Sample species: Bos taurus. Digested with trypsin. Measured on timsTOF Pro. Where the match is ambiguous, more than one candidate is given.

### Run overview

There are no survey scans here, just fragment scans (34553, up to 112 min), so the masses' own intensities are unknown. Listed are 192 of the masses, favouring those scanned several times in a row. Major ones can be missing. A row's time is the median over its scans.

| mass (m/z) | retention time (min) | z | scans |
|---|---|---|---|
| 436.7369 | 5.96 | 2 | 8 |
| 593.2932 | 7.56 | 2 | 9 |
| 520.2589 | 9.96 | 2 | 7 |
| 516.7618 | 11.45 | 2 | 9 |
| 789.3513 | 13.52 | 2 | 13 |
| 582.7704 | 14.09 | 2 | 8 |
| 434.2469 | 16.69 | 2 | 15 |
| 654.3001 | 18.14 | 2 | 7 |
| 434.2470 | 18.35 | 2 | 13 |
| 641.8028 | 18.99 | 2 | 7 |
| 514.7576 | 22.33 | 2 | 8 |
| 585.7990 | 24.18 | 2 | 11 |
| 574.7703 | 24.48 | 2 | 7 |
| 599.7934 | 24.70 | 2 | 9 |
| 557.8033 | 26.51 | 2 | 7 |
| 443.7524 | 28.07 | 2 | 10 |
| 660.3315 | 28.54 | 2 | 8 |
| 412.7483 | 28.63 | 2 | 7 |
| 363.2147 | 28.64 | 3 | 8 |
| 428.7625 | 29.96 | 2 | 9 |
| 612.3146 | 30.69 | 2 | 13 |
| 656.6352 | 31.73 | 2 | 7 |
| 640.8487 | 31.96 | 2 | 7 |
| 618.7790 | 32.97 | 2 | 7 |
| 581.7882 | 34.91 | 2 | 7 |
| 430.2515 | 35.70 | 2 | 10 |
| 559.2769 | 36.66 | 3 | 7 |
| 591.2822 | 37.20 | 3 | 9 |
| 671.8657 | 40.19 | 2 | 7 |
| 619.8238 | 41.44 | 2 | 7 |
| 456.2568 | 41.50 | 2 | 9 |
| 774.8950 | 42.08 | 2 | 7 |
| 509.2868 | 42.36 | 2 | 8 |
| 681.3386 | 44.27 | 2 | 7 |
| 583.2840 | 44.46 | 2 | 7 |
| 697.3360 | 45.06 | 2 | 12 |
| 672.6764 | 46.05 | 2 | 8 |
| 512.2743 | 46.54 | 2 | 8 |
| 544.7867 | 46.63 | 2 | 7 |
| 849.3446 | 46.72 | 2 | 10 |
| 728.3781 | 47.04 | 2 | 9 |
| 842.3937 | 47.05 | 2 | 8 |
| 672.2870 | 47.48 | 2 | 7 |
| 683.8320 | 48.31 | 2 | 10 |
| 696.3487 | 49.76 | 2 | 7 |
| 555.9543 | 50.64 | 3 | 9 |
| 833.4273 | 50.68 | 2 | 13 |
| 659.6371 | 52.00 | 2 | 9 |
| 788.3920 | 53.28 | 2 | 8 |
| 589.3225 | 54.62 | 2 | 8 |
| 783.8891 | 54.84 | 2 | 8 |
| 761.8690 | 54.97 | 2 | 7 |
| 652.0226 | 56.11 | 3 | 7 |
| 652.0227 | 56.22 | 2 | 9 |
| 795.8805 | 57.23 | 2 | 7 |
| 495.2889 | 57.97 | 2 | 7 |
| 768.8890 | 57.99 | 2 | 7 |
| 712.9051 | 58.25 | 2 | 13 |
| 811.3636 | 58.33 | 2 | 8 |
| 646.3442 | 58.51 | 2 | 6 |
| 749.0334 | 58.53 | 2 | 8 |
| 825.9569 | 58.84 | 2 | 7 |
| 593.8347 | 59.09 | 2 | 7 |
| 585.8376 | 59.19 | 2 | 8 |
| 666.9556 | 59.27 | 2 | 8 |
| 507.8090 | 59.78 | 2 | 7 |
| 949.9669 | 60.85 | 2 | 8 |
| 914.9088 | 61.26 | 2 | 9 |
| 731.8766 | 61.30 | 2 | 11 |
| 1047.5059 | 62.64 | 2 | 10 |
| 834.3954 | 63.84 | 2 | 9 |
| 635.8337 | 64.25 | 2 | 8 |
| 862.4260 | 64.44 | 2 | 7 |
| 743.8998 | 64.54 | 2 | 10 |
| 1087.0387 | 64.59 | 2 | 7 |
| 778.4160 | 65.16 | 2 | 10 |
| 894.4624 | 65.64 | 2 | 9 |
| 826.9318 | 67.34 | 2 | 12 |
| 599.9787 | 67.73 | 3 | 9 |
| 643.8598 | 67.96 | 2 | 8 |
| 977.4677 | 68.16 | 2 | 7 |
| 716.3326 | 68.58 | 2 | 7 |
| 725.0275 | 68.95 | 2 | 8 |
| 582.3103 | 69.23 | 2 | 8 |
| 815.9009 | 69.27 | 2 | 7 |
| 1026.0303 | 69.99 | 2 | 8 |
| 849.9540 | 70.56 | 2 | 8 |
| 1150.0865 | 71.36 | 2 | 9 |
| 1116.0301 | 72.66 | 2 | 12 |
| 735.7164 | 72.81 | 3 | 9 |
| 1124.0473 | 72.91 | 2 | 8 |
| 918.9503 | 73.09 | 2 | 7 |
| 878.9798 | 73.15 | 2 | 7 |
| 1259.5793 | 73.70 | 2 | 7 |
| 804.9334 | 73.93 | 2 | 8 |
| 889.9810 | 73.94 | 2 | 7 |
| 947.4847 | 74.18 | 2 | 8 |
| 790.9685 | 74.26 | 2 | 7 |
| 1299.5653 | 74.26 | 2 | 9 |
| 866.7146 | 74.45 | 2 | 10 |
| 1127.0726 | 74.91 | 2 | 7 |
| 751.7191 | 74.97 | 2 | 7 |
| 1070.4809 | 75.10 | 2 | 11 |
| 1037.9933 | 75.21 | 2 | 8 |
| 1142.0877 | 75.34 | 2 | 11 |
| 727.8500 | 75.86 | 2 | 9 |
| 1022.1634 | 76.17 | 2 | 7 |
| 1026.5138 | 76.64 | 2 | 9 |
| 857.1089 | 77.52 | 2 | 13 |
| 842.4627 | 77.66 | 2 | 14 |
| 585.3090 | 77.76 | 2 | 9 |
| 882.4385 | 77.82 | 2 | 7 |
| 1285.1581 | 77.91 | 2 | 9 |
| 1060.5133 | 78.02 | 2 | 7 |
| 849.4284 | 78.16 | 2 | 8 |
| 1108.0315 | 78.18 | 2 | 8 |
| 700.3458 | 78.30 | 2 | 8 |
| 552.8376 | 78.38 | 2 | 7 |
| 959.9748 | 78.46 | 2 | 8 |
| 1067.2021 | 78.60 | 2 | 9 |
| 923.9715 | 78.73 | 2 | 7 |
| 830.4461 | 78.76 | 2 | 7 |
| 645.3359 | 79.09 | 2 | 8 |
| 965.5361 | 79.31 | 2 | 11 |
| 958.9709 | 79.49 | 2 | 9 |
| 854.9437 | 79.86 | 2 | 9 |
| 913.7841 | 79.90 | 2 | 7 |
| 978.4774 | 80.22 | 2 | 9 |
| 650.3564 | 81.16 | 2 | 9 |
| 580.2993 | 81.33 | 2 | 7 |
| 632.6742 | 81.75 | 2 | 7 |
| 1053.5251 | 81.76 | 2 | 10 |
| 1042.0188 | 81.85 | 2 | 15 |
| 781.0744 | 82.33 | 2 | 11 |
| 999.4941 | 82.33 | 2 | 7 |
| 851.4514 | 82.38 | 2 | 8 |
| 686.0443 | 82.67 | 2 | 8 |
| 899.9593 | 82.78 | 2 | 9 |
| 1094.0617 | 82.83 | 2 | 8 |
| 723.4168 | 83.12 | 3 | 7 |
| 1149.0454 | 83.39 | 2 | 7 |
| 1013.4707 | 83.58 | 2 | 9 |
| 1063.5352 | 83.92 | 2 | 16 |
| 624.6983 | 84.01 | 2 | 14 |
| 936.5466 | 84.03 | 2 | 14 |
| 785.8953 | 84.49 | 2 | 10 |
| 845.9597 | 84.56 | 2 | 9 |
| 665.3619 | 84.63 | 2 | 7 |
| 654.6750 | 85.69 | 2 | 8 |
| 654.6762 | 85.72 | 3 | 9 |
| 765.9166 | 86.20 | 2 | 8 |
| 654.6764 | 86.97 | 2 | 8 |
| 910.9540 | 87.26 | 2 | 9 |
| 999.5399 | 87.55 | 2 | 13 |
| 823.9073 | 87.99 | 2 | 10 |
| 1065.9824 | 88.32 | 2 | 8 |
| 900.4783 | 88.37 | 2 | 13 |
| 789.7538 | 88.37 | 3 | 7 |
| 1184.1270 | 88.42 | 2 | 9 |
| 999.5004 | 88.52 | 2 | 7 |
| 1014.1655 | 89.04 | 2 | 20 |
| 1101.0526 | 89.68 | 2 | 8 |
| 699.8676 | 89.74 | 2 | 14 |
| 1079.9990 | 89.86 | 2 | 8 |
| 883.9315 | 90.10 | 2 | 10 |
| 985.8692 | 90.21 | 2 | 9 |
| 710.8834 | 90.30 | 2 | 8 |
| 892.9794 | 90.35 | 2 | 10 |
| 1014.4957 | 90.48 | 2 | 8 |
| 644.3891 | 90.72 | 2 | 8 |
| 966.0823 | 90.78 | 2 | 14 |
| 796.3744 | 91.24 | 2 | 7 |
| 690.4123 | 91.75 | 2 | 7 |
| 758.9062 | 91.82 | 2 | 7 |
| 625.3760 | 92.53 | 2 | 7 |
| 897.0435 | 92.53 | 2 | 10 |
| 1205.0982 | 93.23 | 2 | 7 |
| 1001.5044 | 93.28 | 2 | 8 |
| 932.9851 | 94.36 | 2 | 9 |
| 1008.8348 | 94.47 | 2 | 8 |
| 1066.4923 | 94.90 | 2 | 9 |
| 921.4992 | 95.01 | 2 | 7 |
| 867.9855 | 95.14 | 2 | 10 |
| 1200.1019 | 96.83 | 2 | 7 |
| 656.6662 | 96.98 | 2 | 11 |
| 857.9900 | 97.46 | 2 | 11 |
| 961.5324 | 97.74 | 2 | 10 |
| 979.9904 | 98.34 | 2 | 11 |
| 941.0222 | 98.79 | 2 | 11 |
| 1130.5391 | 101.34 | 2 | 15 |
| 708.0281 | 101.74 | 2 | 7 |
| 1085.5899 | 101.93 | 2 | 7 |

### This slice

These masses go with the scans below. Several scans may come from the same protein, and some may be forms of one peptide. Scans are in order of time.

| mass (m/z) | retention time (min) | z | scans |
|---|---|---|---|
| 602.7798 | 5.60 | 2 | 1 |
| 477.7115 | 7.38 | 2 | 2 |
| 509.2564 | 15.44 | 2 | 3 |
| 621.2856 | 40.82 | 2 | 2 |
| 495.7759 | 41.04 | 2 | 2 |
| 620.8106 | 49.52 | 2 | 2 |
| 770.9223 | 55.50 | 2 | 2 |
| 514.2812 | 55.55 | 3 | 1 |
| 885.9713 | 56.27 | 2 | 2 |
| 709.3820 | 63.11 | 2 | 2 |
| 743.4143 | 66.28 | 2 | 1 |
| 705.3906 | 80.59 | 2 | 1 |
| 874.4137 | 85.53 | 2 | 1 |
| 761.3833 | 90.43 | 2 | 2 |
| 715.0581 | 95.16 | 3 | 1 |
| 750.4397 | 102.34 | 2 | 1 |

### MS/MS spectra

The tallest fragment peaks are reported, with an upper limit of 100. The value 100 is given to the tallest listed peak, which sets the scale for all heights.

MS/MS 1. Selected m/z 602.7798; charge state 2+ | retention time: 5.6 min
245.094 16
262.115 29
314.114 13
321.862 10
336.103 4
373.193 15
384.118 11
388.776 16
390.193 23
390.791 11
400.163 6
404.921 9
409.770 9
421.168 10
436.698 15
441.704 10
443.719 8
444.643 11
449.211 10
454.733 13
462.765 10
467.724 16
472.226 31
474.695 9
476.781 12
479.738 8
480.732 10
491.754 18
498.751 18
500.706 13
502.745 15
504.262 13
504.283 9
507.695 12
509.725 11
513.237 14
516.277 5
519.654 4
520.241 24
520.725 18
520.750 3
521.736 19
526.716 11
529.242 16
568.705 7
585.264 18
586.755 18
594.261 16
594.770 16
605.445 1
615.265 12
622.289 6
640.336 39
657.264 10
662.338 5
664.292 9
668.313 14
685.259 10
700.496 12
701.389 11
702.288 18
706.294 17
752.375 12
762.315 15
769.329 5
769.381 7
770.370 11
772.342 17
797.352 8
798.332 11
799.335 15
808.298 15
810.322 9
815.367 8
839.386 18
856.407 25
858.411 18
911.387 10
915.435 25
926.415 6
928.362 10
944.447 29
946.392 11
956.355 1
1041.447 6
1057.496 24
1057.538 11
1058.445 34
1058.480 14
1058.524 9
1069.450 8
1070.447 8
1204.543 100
Putative peptide: FNSSEHIENK (prob. 99%)
Peak annotations: 245.094: b2-NH3, 262.115: b2, 390.193: y3, 472.226: y8(2+), 520.241: y9-H2O(2+), 520.725: b9-H2O(2+), 529.242: y9(2+), 594.261: p-NH3(2+), 640.336: y5, 685.259: b6-NH3, 702.288: b6, 769.381: y6, 797.352: b7-H2O, 798.332: b7-NH3, 815.367: b7, 839.386: y7-NH3, 856.407: y7, 926.415: b8-H2O, 1041.447: b9-NH3, 1057.496: y9, 1058.445: b9, 1204.543: p

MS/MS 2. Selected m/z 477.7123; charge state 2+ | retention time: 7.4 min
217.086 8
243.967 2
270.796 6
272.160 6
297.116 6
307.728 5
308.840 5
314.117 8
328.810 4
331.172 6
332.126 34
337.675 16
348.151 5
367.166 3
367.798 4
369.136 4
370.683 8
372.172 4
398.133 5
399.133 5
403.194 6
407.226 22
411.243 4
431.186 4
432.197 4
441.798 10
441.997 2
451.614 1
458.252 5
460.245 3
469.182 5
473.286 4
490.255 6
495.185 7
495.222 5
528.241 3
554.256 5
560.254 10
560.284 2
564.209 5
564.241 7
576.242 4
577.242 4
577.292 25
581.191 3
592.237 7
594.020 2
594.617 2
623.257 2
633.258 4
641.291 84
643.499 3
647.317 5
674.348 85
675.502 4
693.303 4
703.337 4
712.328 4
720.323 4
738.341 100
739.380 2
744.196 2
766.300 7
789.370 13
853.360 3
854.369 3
Putative peptide: TDPSM[+15.9949]YPK (prob. 99%)
Peak annotations: 217.086: b2, 314.117: internal PSM[+15.9949]-H2O, 332.126: internal PSM[+15.9949], 398.133: internal SM[+15.9949]Y, 407.226: y3, 495.185: internal PSM[+15.9949]Y, 554.256: y4, 577.292: y5-CH4SO, 592.237: internal PSM[+15.9949]YP, 641.291: y5, 674.348: y6-CH4SO, 720.323: y6-H2O, 738.341: y6, 789.370: y7-CH4SO, 853.360: y7, 854.369: y7 13C

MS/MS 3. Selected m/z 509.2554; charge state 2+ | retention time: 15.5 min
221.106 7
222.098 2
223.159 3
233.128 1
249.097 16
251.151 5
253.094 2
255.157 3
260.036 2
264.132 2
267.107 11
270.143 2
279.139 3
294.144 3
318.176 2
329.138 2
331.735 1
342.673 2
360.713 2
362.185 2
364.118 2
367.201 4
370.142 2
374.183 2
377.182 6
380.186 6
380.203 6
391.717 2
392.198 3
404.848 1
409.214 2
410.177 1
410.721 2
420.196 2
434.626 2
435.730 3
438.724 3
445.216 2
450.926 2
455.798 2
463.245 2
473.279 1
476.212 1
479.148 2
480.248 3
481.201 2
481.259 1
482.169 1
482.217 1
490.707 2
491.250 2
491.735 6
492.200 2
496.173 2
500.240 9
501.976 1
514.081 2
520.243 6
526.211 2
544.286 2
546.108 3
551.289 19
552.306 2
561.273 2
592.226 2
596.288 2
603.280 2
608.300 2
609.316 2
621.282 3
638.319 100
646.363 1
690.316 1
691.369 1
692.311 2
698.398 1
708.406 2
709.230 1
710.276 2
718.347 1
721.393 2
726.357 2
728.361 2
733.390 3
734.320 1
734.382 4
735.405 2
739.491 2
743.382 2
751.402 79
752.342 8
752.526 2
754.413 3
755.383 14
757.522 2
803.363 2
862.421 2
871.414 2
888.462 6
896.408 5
Putative peptide: EHLSAAFSR (prob. 99%)
Peak annotations: 249.097: b2-H2O, 267.107: b2, 362.185: b3-H2O, 367.201: y7-H2O(2+), 380.186: b3, 409.214: y3, 435.730: y8-H2O(2+), 480.248: y4, 500.240: p-H2O(2+), 520.243: b5-H2O, 551.289: y5, 621.282: y6-NH3, 638.319: y6, 733.390: y7-H2O, 734.382: y7-NH3, 751.402: y7, 888.462: y8

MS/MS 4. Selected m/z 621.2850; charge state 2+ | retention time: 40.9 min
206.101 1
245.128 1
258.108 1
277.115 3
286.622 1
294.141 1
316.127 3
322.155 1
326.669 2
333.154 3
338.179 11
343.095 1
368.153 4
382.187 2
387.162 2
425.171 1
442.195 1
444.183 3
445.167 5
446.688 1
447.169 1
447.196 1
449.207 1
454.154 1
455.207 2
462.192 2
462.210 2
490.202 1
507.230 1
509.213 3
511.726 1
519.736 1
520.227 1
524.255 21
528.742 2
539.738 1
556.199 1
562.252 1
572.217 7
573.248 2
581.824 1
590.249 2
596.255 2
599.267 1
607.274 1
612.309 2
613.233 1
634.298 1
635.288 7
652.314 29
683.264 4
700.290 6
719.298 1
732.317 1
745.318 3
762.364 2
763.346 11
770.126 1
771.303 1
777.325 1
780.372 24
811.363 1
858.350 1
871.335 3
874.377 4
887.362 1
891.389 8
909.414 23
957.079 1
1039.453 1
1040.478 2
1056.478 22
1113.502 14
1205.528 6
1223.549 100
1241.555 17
Putative peptide: QGFEQQWYR (prob. 99%)
Peak annotations: 258.108: internal EQ, 277.115: internal FE, 316.127: b3-NH3, 333.154: b3, 338.179: y2, 444.183: b4-H2O, 445.167: b4-NH3, 446.688: y6-NH3(2+), 455.207: y6(2+), 462.192: b4, 507.230: y3-NH3, 519.736: y7-H2O(2+), 520.227: y7-NH3(2+), 524.255: y3, 528.742: y7(2+), 590.249: b5, 635.288: y4-NH3, 652.314: y4, 700.290: b6-H2O, 763.346: y5-NH3, 780.372: y5, 887.362: b7-NH3, 891.389: y6-H2O, 909.414: y6, 1039.453: y7-NH3, 1056.478: y7, 1113.502: y8, 1241.555: p

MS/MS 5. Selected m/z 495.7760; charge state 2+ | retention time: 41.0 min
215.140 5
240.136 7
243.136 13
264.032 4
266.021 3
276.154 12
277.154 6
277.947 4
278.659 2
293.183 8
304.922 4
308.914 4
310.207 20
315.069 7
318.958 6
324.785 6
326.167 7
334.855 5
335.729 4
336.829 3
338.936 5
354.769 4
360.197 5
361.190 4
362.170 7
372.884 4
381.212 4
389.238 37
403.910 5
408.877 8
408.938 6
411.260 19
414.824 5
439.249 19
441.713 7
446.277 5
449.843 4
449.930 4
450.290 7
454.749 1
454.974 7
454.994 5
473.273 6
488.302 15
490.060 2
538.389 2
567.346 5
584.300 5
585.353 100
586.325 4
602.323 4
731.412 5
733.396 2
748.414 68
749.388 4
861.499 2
Putative peptide: ELYPVIEK (prob. 99%)
Peak annotations: 215.140: a2, 243.136: b2, 276.154: y2, 277.154: internal LY, 293.183: y5(2+), 389.238: y3, 473.273: internal LYPV, 488.302: y4, 567.346: y5-H2O, 584.300: b5-H2O, 585.353: y5, 602.323: b5, 731.412: y6-NH3, 748.414: y6, 861.499: y7

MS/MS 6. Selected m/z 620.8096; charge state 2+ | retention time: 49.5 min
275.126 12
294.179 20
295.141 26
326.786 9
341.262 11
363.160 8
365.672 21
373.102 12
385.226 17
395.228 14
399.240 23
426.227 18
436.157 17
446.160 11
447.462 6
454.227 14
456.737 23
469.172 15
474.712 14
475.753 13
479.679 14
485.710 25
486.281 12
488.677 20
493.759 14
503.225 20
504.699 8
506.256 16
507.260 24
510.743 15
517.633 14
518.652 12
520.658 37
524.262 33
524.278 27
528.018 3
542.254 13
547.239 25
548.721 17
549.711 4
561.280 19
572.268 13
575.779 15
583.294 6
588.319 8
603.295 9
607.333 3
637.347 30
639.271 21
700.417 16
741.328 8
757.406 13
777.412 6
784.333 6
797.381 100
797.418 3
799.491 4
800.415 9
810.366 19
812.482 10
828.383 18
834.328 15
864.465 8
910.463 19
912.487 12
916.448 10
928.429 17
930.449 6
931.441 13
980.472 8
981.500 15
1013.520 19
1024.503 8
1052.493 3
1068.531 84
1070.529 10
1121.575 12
Putative peptide: TAGTIC[+57.0215]LETFK (prob. 99%)
Peak annotations: 294.179: y2, 395.228: y3, 426.227: b5-H2O, 506.256: y8(2+), 524.278: y4, 561.280: y10-H2O(2+), 637.347: y5, 797.381: y6, 828.383: b8-H2O, 910.463: y7, 1068.531: y9, 1121.575: y10-H2O

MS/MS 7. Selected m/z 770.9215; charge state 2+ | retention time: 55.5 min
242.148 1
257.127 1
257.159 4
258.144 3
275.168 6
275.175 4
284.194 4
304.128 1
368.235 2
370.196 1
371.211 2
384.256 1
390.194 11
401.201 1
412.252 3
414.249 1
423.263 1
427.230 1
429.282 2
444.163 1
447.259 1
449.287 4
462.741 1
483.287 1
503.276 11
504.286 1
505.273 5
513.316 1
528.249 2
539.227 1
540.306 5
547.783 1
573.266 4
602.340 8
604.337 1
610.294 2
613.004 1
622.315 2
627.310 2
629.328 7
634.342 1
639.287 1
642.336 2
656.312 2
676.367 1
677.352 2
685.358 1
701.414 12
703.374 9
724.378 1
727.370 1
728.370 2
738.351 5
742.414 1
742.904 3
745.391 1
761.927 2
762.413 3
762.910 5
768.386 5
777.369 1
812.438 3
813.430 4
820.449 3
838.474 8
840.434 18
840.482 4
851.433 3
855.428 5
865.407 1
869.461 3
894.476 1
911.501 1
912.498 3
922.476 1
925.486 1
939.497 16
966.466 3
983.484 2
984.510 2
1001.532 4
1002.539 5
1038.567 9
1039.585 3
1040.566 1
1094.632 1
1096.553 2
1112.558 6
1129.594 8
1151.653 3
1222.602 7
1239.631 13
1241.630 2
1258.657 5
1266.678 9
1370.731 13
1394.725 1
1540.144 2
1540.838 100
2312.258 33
Putative peptide: GLLQQYHVVLDQK (prob. 99%)
Peak annotations: 242.148: internal LQ, 257.159: y2-H2O, 258.144: y2-NH3, 275.168: y2, 284.194: b3, 384.256: a4, 390.194: y3, 412.252: b4, 449.287: internal HVVL, 483.287: internal LLQQ, 503.276: y4, 528.249: internal QYHV, 540.306: b5, 602.340: y5, 629.328: y10(2+), 677.352: y11-NH3(2+), 685.358: b6-H2O, 701.414: y6, 703.374: b6, 742.414: y12(2+), 761.927: p-H2O(2+), 762.413: p-NH3(2+), 762.910: p-NH3(2+) 13C, 812.438: a7, 820.449: y7-H2O, 838.474: y7, 840.434: b7, 911.501: a8, 922.476: b8-NH3, 939.497: b8, 984.510: y8-NH3, 1001.532: y8, 1038.567: b9, 1112.558: y9-NH3, 1129.594: y9, 1151.653: b10, 1239.631: y10-H2O, 1266.678: b11, 1370.731: y11, 1394.725: b12, 1540.838: p

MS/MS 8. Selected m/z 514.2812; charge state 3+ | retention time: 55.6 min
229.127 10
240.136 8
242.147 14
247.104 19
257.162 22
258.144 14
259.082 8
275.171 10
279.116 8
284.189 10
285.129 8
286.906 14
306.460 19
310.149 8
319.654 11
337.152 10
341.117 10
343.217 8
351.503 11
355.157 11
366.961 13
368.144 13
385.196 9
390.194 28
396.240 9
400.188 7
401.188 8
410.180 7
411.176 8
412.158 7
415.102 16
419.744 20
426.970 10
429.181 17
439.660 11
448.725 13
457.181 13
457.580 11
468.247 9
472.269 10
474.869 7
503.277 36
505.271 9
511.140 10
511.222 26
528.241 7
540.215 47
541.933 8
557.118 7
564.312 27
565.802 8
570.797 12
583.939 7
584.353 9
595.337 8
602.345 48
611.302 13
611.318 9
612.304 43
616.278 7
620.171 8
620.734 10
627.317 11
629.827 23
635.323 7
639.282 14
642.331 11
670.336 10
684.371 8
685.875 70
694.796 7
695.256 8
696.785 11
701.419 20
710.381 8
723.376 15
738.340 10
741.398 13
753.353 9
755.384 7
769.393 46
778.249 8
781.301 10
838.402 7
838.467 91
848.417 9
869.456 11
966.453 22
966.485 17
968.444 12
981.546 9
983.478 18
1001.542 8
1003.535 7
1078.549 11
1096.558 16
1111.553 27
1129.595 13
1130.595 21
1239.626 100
The same neutral mass as scan 7, in a different charge state and at about the same time. Shared peaks include that scan's y2, y3, y4, y5, y6, y7, y8 and y9.
Putative peptide: GLLQQYHVVLDQK (prob. 99%)
Peak annotations: 257.162: y2-H2O, 258.144: y2-NH3, 275.171: y2, 390.194: y3, 419.744: y7(2+), 503.277: y4, 602.345: y5, 685.875: y11(2+), 701.419: y6, 838.467: y7, 1001.542: y8, 1129.595: y9, 1239.626: y10-H2O

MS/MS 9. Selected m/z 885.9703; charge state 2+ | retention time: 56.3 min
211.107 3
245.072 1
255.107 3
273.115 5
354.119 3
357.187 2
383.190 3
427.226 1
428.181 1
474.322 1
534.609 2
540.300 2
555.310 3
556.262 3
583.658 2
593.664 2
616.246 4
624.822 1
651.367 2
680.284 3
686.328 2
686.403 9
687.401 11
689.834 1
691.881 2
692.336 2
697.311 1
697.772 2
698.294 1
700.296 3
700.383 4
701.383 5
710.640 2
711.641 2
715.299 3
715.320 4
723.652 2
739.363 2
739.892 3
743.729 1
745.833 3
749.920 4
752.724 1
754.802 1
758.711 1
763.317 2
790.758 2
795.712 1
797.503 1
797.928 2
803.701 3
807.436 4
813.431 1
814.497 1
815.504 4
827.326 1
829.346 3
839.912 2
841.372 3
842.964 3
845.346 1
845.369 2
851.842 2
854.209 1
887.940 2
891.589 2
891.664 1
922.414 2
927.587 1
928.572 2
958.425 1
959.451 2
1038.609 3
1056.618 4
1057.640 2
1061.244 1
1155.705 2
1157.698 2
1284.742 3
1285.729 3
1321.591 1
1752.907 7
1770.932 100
Putative peptide: SANVDEVELKPDTLIK (prob. 99%)
Peak annotations: 255.107: b3-H2O, 273.115: b3, 474.322: y4, 616.246: b6, 686.403: y6, 691.881: y12-NH3(2+), 697.311: b7-H2O, 698.294: b7-NH3, 700.383: y12(2+), 715.320: b7, 749.920: y13(2+), 797.928: y14-H2O(2+), 814.497: y7, 827.326: b8-NH3, 927.587: y8, 1038.609: y9-H2O, 1056.618: y9, 1155.705: y10, 1284.742: y11, 1770.932: p

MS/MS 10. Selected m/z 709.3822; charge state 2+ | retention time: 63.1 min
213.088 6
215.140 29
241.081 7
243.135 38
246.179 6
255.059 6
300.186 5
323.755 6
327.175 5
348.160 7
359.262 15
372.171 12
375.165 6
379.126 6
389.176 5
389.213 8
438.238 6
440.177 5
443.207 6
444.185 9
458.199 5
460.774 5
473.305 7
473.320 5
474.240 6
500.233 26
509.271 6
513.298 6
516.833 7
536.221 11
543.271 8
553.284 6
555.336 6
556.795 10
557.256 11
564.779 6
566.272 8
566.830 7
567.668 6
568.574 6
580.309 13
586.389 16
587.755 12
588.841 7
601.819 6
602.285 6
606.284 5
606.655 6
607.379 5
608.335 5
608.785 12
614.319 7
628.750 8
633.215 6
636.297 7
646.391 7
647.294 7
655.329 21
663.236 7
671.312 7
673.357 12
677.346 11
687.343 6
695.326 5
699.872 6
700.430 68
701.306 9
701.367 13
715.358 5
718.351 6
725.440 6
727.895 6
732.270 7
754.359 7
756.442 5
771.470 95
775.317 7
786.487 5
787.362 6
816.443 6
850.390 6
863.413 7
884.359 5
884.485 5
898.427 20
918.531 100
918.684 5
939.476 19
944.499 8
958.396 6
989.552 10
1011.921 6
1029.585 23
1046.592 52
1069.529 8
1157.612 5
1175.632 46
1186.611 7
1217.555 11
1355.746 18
Putative peptide: IEEQFANLNIVK (prob. 99%)
Peak annotations: 215.140: a2, 243.135: b2, 246.179: y2, 359.262: y3, 372.171: b3, 473.305: y4, 500.233: b4, 586.389: y5, 647.294: b5, 700.430: y6, 701.306: b6-NH3, 771.470: y7, 918.531: y8, 1029.585: y9-NH3, 1046.592: y9, 1157.612: y10-H2O, 1175.632: y10

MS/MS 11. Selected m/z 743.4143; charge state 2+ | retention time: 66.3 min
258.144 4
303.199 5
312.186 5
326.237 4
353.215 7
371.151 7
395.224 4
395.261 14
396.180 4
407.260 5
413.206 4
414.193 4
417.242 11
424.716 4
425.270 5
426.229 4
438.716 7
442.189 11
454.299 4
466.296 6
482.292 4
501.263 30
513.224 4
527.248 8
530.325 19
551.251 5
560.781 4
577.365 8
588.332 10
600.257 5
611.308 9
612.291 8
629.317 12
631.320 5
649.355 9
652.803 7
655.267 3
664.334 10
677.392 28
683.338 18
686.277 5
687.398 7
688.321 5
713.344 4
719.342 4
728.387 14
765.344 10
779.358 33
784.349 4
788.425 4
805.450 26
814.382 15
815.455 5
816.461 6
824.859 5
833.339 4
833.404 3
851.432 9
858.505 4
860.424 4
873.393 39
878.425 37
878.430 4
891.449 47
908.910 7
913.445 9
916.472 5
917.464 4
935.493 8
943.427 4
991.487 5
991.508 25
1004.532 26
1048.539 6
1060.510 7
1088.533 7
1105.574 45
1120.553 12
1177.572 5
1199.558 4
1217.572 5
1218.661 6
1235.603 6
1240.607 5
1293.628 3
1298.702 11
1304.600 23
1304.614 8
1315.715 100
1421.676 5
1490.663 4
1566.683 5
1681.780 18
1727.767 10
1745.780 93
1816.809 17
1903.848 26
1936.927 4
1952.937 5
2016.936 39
Putative peptide: GIPLTIYVQPEQK (prob. 99%)
Peak annotations: 258.144: y2-NH3, 425.270: internal IPLT, 454.299: a5, 482.292: b5, 501.263: y4, 577.365: b6-H2O, 588.332: internal PLTIY, 611.308: y5-H2O, 612.291: y5-NH3, 629.317: y5, 649.355: y11-H2O(2+), 687.398: internal PLTIYV, 728.387: y6, 891.449: y7, 1004.532: y8, 1105.574: y9, 1218.661: y10, 1315.715: y11

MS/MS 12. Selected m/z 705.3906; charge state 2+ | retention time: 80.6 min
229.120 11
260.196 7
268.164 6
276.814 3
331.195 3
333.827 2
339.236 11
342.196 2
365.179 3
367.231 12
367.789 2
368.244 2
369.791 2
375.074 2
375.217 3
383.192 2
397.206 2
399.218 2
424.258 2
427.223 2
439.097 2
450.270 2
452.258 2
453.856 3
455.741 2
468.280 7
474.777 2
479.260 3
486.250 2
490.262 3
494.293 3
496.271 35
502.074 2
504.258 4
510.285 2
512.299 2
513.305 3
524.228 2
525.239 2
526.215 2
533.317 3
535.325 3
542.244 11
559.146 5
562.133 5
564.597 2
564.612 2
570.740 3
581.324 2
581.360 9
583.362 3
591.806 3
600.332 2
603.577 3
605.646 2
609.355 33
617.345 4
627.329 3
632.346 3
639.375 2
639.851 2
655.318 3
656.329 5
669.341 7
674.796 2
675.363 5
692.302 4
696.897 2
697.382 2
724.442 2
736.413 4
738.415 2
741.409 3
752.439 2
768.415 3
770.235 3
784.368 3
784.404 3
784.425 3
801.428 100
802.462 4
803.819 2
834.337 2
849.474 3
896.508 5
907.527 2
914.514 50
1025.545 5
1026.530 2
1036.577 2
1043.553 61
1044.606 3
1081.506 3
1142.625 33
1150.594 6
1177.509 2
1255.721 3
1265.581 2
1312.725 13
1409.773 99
Putative peptide: PGIVELPSLEDLK (prob. 99%)
Peak annotations: 260.196: y2, 268.164: b3, 339.236: a4, 342.196: internal IVE, 367.231: b4, 375.217: y3, 399.218: internal GIVE, 468.280: a5, 486.250: y4-H2O, 496.271: b5, 504.258: y4, 542.244: internal PSLED, 581.360: a6, 609.355: b6, 617.345: y5, 784.404: y7-NH3, 801.428: y7, 896.508: y8-H2O, 914.514: y8, 1025.545: y9-H2O, 1026.530: y9-NH3, 1043.553: y9, 1142.625: y10, 1150.594: b11, 1255.721: y11, 1312.725: y12, 1409.773: p

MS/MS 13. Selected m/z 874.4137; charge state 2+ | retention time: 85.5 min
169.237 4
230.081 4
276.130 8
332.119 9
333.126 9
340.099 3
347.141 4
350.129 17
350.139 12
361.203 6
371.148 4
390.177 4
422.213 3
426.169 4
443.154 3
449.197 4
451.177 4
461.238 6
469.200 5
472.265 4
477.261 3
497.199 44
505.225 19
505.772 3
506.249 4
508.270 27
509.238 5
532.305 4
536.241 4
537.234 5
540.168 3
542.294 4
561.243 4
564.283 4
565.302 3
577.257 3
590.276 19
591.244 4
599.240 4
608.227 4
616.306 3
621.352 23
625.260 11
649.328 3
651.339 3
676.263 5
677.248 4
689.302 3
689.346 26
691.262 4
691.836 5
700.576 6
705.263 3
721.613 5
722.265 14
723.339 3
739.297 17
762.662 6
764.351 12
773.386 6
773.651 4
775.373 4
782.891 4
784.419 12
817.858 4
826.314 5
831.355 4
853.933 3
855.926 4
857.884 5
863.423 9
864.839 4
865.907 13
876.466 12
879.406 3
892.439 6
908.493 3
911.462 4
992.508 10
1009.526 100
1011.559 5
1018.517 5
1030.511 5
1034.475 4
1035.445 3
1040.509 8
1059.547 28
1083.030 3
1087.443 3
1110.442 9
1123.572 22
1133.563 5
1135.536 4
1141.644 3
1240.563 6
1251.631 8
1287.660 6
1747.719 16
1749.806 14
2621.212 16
Putative peptide: DSFFQNPQYIFDVK (prob. 99%)
Peak annotations: 276.130: internal FQ, 332.119: b3-H2O, 350.139: b3, 361.203: y3, 390.177: internal FQN, 497.199: b4, 508.270: y4, 608.227: b5-NH3, 621.352: y5, 625.260: b5, 649.328: internal PQYIF, 722.265: b6-NH3, 739.297: b6, 764.351: internal PQYIFD, 773.386: y12(2+), 784.419: y6, 865.907: p-NH3(2+), 992.508: y8-NH3, 1009.526: y8, 1110.442: b9-NH3, 1123.572: y9, 1240.563: b10, 1251.631: y10
Probable co-eluting peptide: ALFEEVPELLTETEK (2+, m/z 874.44): 461.238: b4, 590.276: b5, 689.346: b6, 1059.547: y9, 1287.660: y11

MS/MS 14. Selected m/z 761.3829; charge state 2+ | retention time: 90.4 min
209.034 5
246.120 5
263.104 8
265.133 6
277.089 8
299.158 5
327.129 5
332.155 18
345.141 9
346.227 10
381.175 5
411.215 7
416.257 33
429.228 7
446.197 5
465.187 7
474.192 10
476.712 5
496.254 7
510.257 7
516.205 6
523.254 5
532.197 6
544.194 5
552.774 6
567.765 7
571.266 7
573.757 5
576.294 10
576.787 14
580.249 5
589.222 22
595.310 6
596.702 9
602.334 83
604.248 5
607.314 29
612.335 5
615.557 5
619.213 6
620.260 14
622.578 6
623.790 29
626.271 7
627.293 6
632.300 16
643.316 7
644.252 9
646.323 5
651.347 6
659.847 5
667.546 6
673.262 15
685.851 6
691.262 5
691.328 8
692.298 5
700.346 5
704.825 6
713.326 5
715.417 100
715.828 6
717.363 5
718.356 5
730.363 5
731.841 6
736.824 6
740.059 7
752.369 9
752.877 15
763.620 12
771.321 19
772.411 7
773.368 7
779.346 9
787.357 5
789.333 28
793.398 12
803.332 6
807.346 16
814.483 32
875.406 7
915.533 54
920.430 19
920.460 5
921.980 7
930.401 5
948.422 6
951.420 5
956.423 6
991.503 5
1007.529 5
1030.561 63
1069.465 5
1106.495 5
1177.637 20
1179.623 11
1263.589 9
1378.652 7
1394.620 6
Putative peptide: DAGTFDTVLWAIGR (prob. 99%)
Peak annotations: 327.129: b4-H2O, 345.141: b4, 416.257: y4, 429.228: internal DTVL, 474.192: b5-H2O, 589.222: b6-H2O, 602.334: y5, 659.847: y12-NH3(2+), 715.417: y6, 752.369: p-H2O(2+), 752.877: p-NH3(2+), 779.346: a8, 789.333: b8-H2O, 807.346: b8, 814.483: y7, 915.533: y8, 920.430: b9, 1030.561: y9, 1106.495: b10, 1177.637: y10

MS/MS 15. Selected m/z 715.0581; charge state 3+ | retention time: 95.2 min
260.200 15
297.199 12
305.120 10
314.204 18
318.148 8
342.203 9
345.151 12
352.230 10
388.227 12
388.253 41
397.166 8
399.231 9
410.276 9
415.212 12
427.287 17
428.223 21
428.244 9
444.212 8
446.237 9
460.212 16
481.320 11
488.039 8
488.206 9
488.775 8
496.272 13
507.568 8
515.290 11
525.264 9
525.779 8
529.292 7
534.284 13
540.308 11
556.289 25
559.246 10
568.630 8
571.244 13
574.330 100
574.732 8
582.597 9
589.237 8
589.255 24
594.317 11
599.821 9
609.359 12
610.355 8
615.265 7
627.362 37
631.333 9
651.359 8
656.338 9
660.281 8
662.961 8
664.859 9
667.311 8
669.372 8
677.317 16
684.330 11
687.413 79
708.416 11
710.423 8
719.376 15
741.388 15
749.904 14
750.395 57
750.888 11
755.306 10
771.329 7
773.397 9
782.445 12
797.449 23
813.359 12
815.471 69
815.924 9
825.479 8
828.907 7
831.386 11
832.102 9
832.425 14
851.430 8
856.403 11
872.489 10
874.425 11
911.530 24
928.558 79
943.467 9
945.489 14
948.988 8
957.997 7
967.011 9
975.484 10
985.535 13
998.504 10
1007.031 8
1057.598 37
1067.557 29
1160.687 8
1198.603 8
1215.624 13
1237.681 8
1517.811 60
Putative peptide: IVTIAEPFNTELQLWQIK (prob. 99%)
Peak annotations: 260.200: y2, 314.204: b3, 388.253: y3, 415.212: internal TIAE, 427.287: b4, 428.223: internal QLW, 529.292: y8(2+), 574.330: y4, 589.255: internal PFNTE, 609.359: b6-H2O, 627.362: b6, 687.413: y5, 749.904: y12-H2O(2+), 750.395: y12-NH3(2+), 815.471: y6, 911.530: y7-NH3, 928.558: y7, 985.535: b9, 1007.031: y17-NH3(2+), 1057.598: y8, 1198.603: b11-NH3, 1215.624: b11

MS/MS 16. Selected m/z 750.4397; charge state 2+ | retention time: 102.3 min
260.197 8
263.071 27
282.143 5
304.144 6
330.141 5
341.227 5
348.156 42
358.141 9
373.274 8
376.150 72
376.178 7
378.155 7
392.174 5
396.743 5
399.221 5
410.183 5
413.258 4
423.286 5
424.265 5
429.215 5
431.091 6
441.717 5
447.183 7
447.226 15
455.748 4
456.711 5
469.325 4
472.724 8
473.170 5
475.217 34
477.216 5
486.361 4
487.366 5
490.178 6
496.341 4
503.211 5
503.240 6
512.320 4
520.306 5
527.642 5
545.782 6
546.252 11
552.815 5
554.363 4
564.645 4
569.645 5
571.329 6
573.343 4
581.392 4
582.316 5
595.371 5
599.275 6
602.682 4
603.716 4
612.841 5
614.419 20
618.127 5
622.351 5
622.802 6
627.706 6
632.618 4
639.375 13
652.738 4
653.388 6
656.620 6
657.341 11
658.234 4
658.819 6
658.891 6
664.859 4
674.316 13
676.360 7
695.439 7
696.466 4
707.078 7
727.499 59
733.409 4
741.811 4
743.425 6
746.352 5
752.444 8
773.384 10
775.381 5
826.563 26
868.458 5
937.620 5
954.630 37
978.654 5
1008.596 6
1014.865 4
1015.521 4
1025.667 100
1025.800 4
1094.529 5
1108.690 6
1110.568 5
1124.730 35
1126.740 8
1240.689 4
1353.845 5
Putative peptide: M[+15.9949]DIVAQVLQILLK (prob. 99%)
Peak annotations: 260.197: y2, 263.071: b2, 348.156: a3, 358.141: b3-H2O, 373.274: y3, 376.150: b3, 399.221: internal DIVA, 447.226: a4, 475.217: b4, 486.361: y4, 546.252: b5, 554.363: y10-NH3(2+), 614.419: y5, 674.316: b6, 727.499: y6, 773.384: b7, 826.563: y7, 868.458: b8-H2O, 937.620: y8-NH3, 954.630: y8, 1025.667: y9, 1110.568: b10-NH3, 1124.730: y10, 1240.689: b11

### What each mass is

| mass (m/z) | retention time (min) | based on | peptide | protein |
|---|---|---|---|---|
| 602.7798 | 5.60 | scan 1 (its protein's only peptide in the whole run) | FNSSEHIENK | NAF1 (rests on one peptide) |
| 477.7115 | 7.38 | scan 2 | TDPSM[+15.9949]YPK | GUSB |
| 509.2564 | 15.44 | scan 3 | EHLSAAFSR | GSPT1 |
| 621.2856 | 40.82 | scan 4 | QGFEQQWYR | GUSB |
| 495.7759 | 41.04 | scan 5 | ELYPVIEK | ENPEP |
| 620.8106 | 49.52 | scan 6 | TAGTIC[+57.0215]LETFK | GSPT1 |
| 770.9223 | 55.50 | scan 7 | GLLQQYHVVLDQK | GUSB |
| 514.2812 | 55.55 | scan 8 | GLLQQYHVVLDQK | GUSB |
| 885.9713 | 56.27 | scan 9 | SANVDEVELKPDTLIK | Cullin-1 (A0AAA9TP30) |
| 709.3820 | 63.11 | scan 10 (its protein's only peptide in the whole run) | IEEQFANLNIVK | WDR89 (rests on one peptide) |
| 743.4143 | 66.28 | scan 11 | GIPLTIYVQPEQK | ENPEP |
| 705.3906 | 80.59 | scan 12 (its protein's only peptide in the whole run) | PGIVELPSLEDLK | NDUFA8 (rests on one peptide) |
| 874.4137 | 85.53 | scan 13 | DSFFQNPQYIFDVK | CAPN5 |
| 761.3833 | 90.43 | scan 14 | DAGTFDTVLWAIGR | TXNRD2 |
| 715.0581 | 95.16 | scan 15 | IVTIAEPFNTELQLWQIK | ENPEP |
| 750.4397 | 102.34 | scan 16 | M[+15.9949]DIVAQVLQILLK | Cullin-1 (A0AAA9TP30) |

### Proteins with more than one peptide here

- Scans 2, 4, 7 and 8: 3 peptides of Beta-glucuronidase (GUSB, A3KMY8). These scans cover residues 58-66, 190-197 and 564-576 of its 652 residues.
- Scans 3 and 6: 2 peptides of GSPT1 protein (GSPT1, A7YWL9). These scans cover residues 57-65 and 597-607 of its 637 residues.
- Scans 5, 11 and 15: 3 peptides of Glutamyl aminopeptidase (ENPEP, Q32LQ0). These scans cover residues 306-318, 712-719 and 893-910 of its 956 residues.
- Scans 9 and 16: 2 peptides of Cullin-1 (LOC112446327, A0AAA9TP30). These scans cover residues 624-636 and 646-661 of its 767 residues.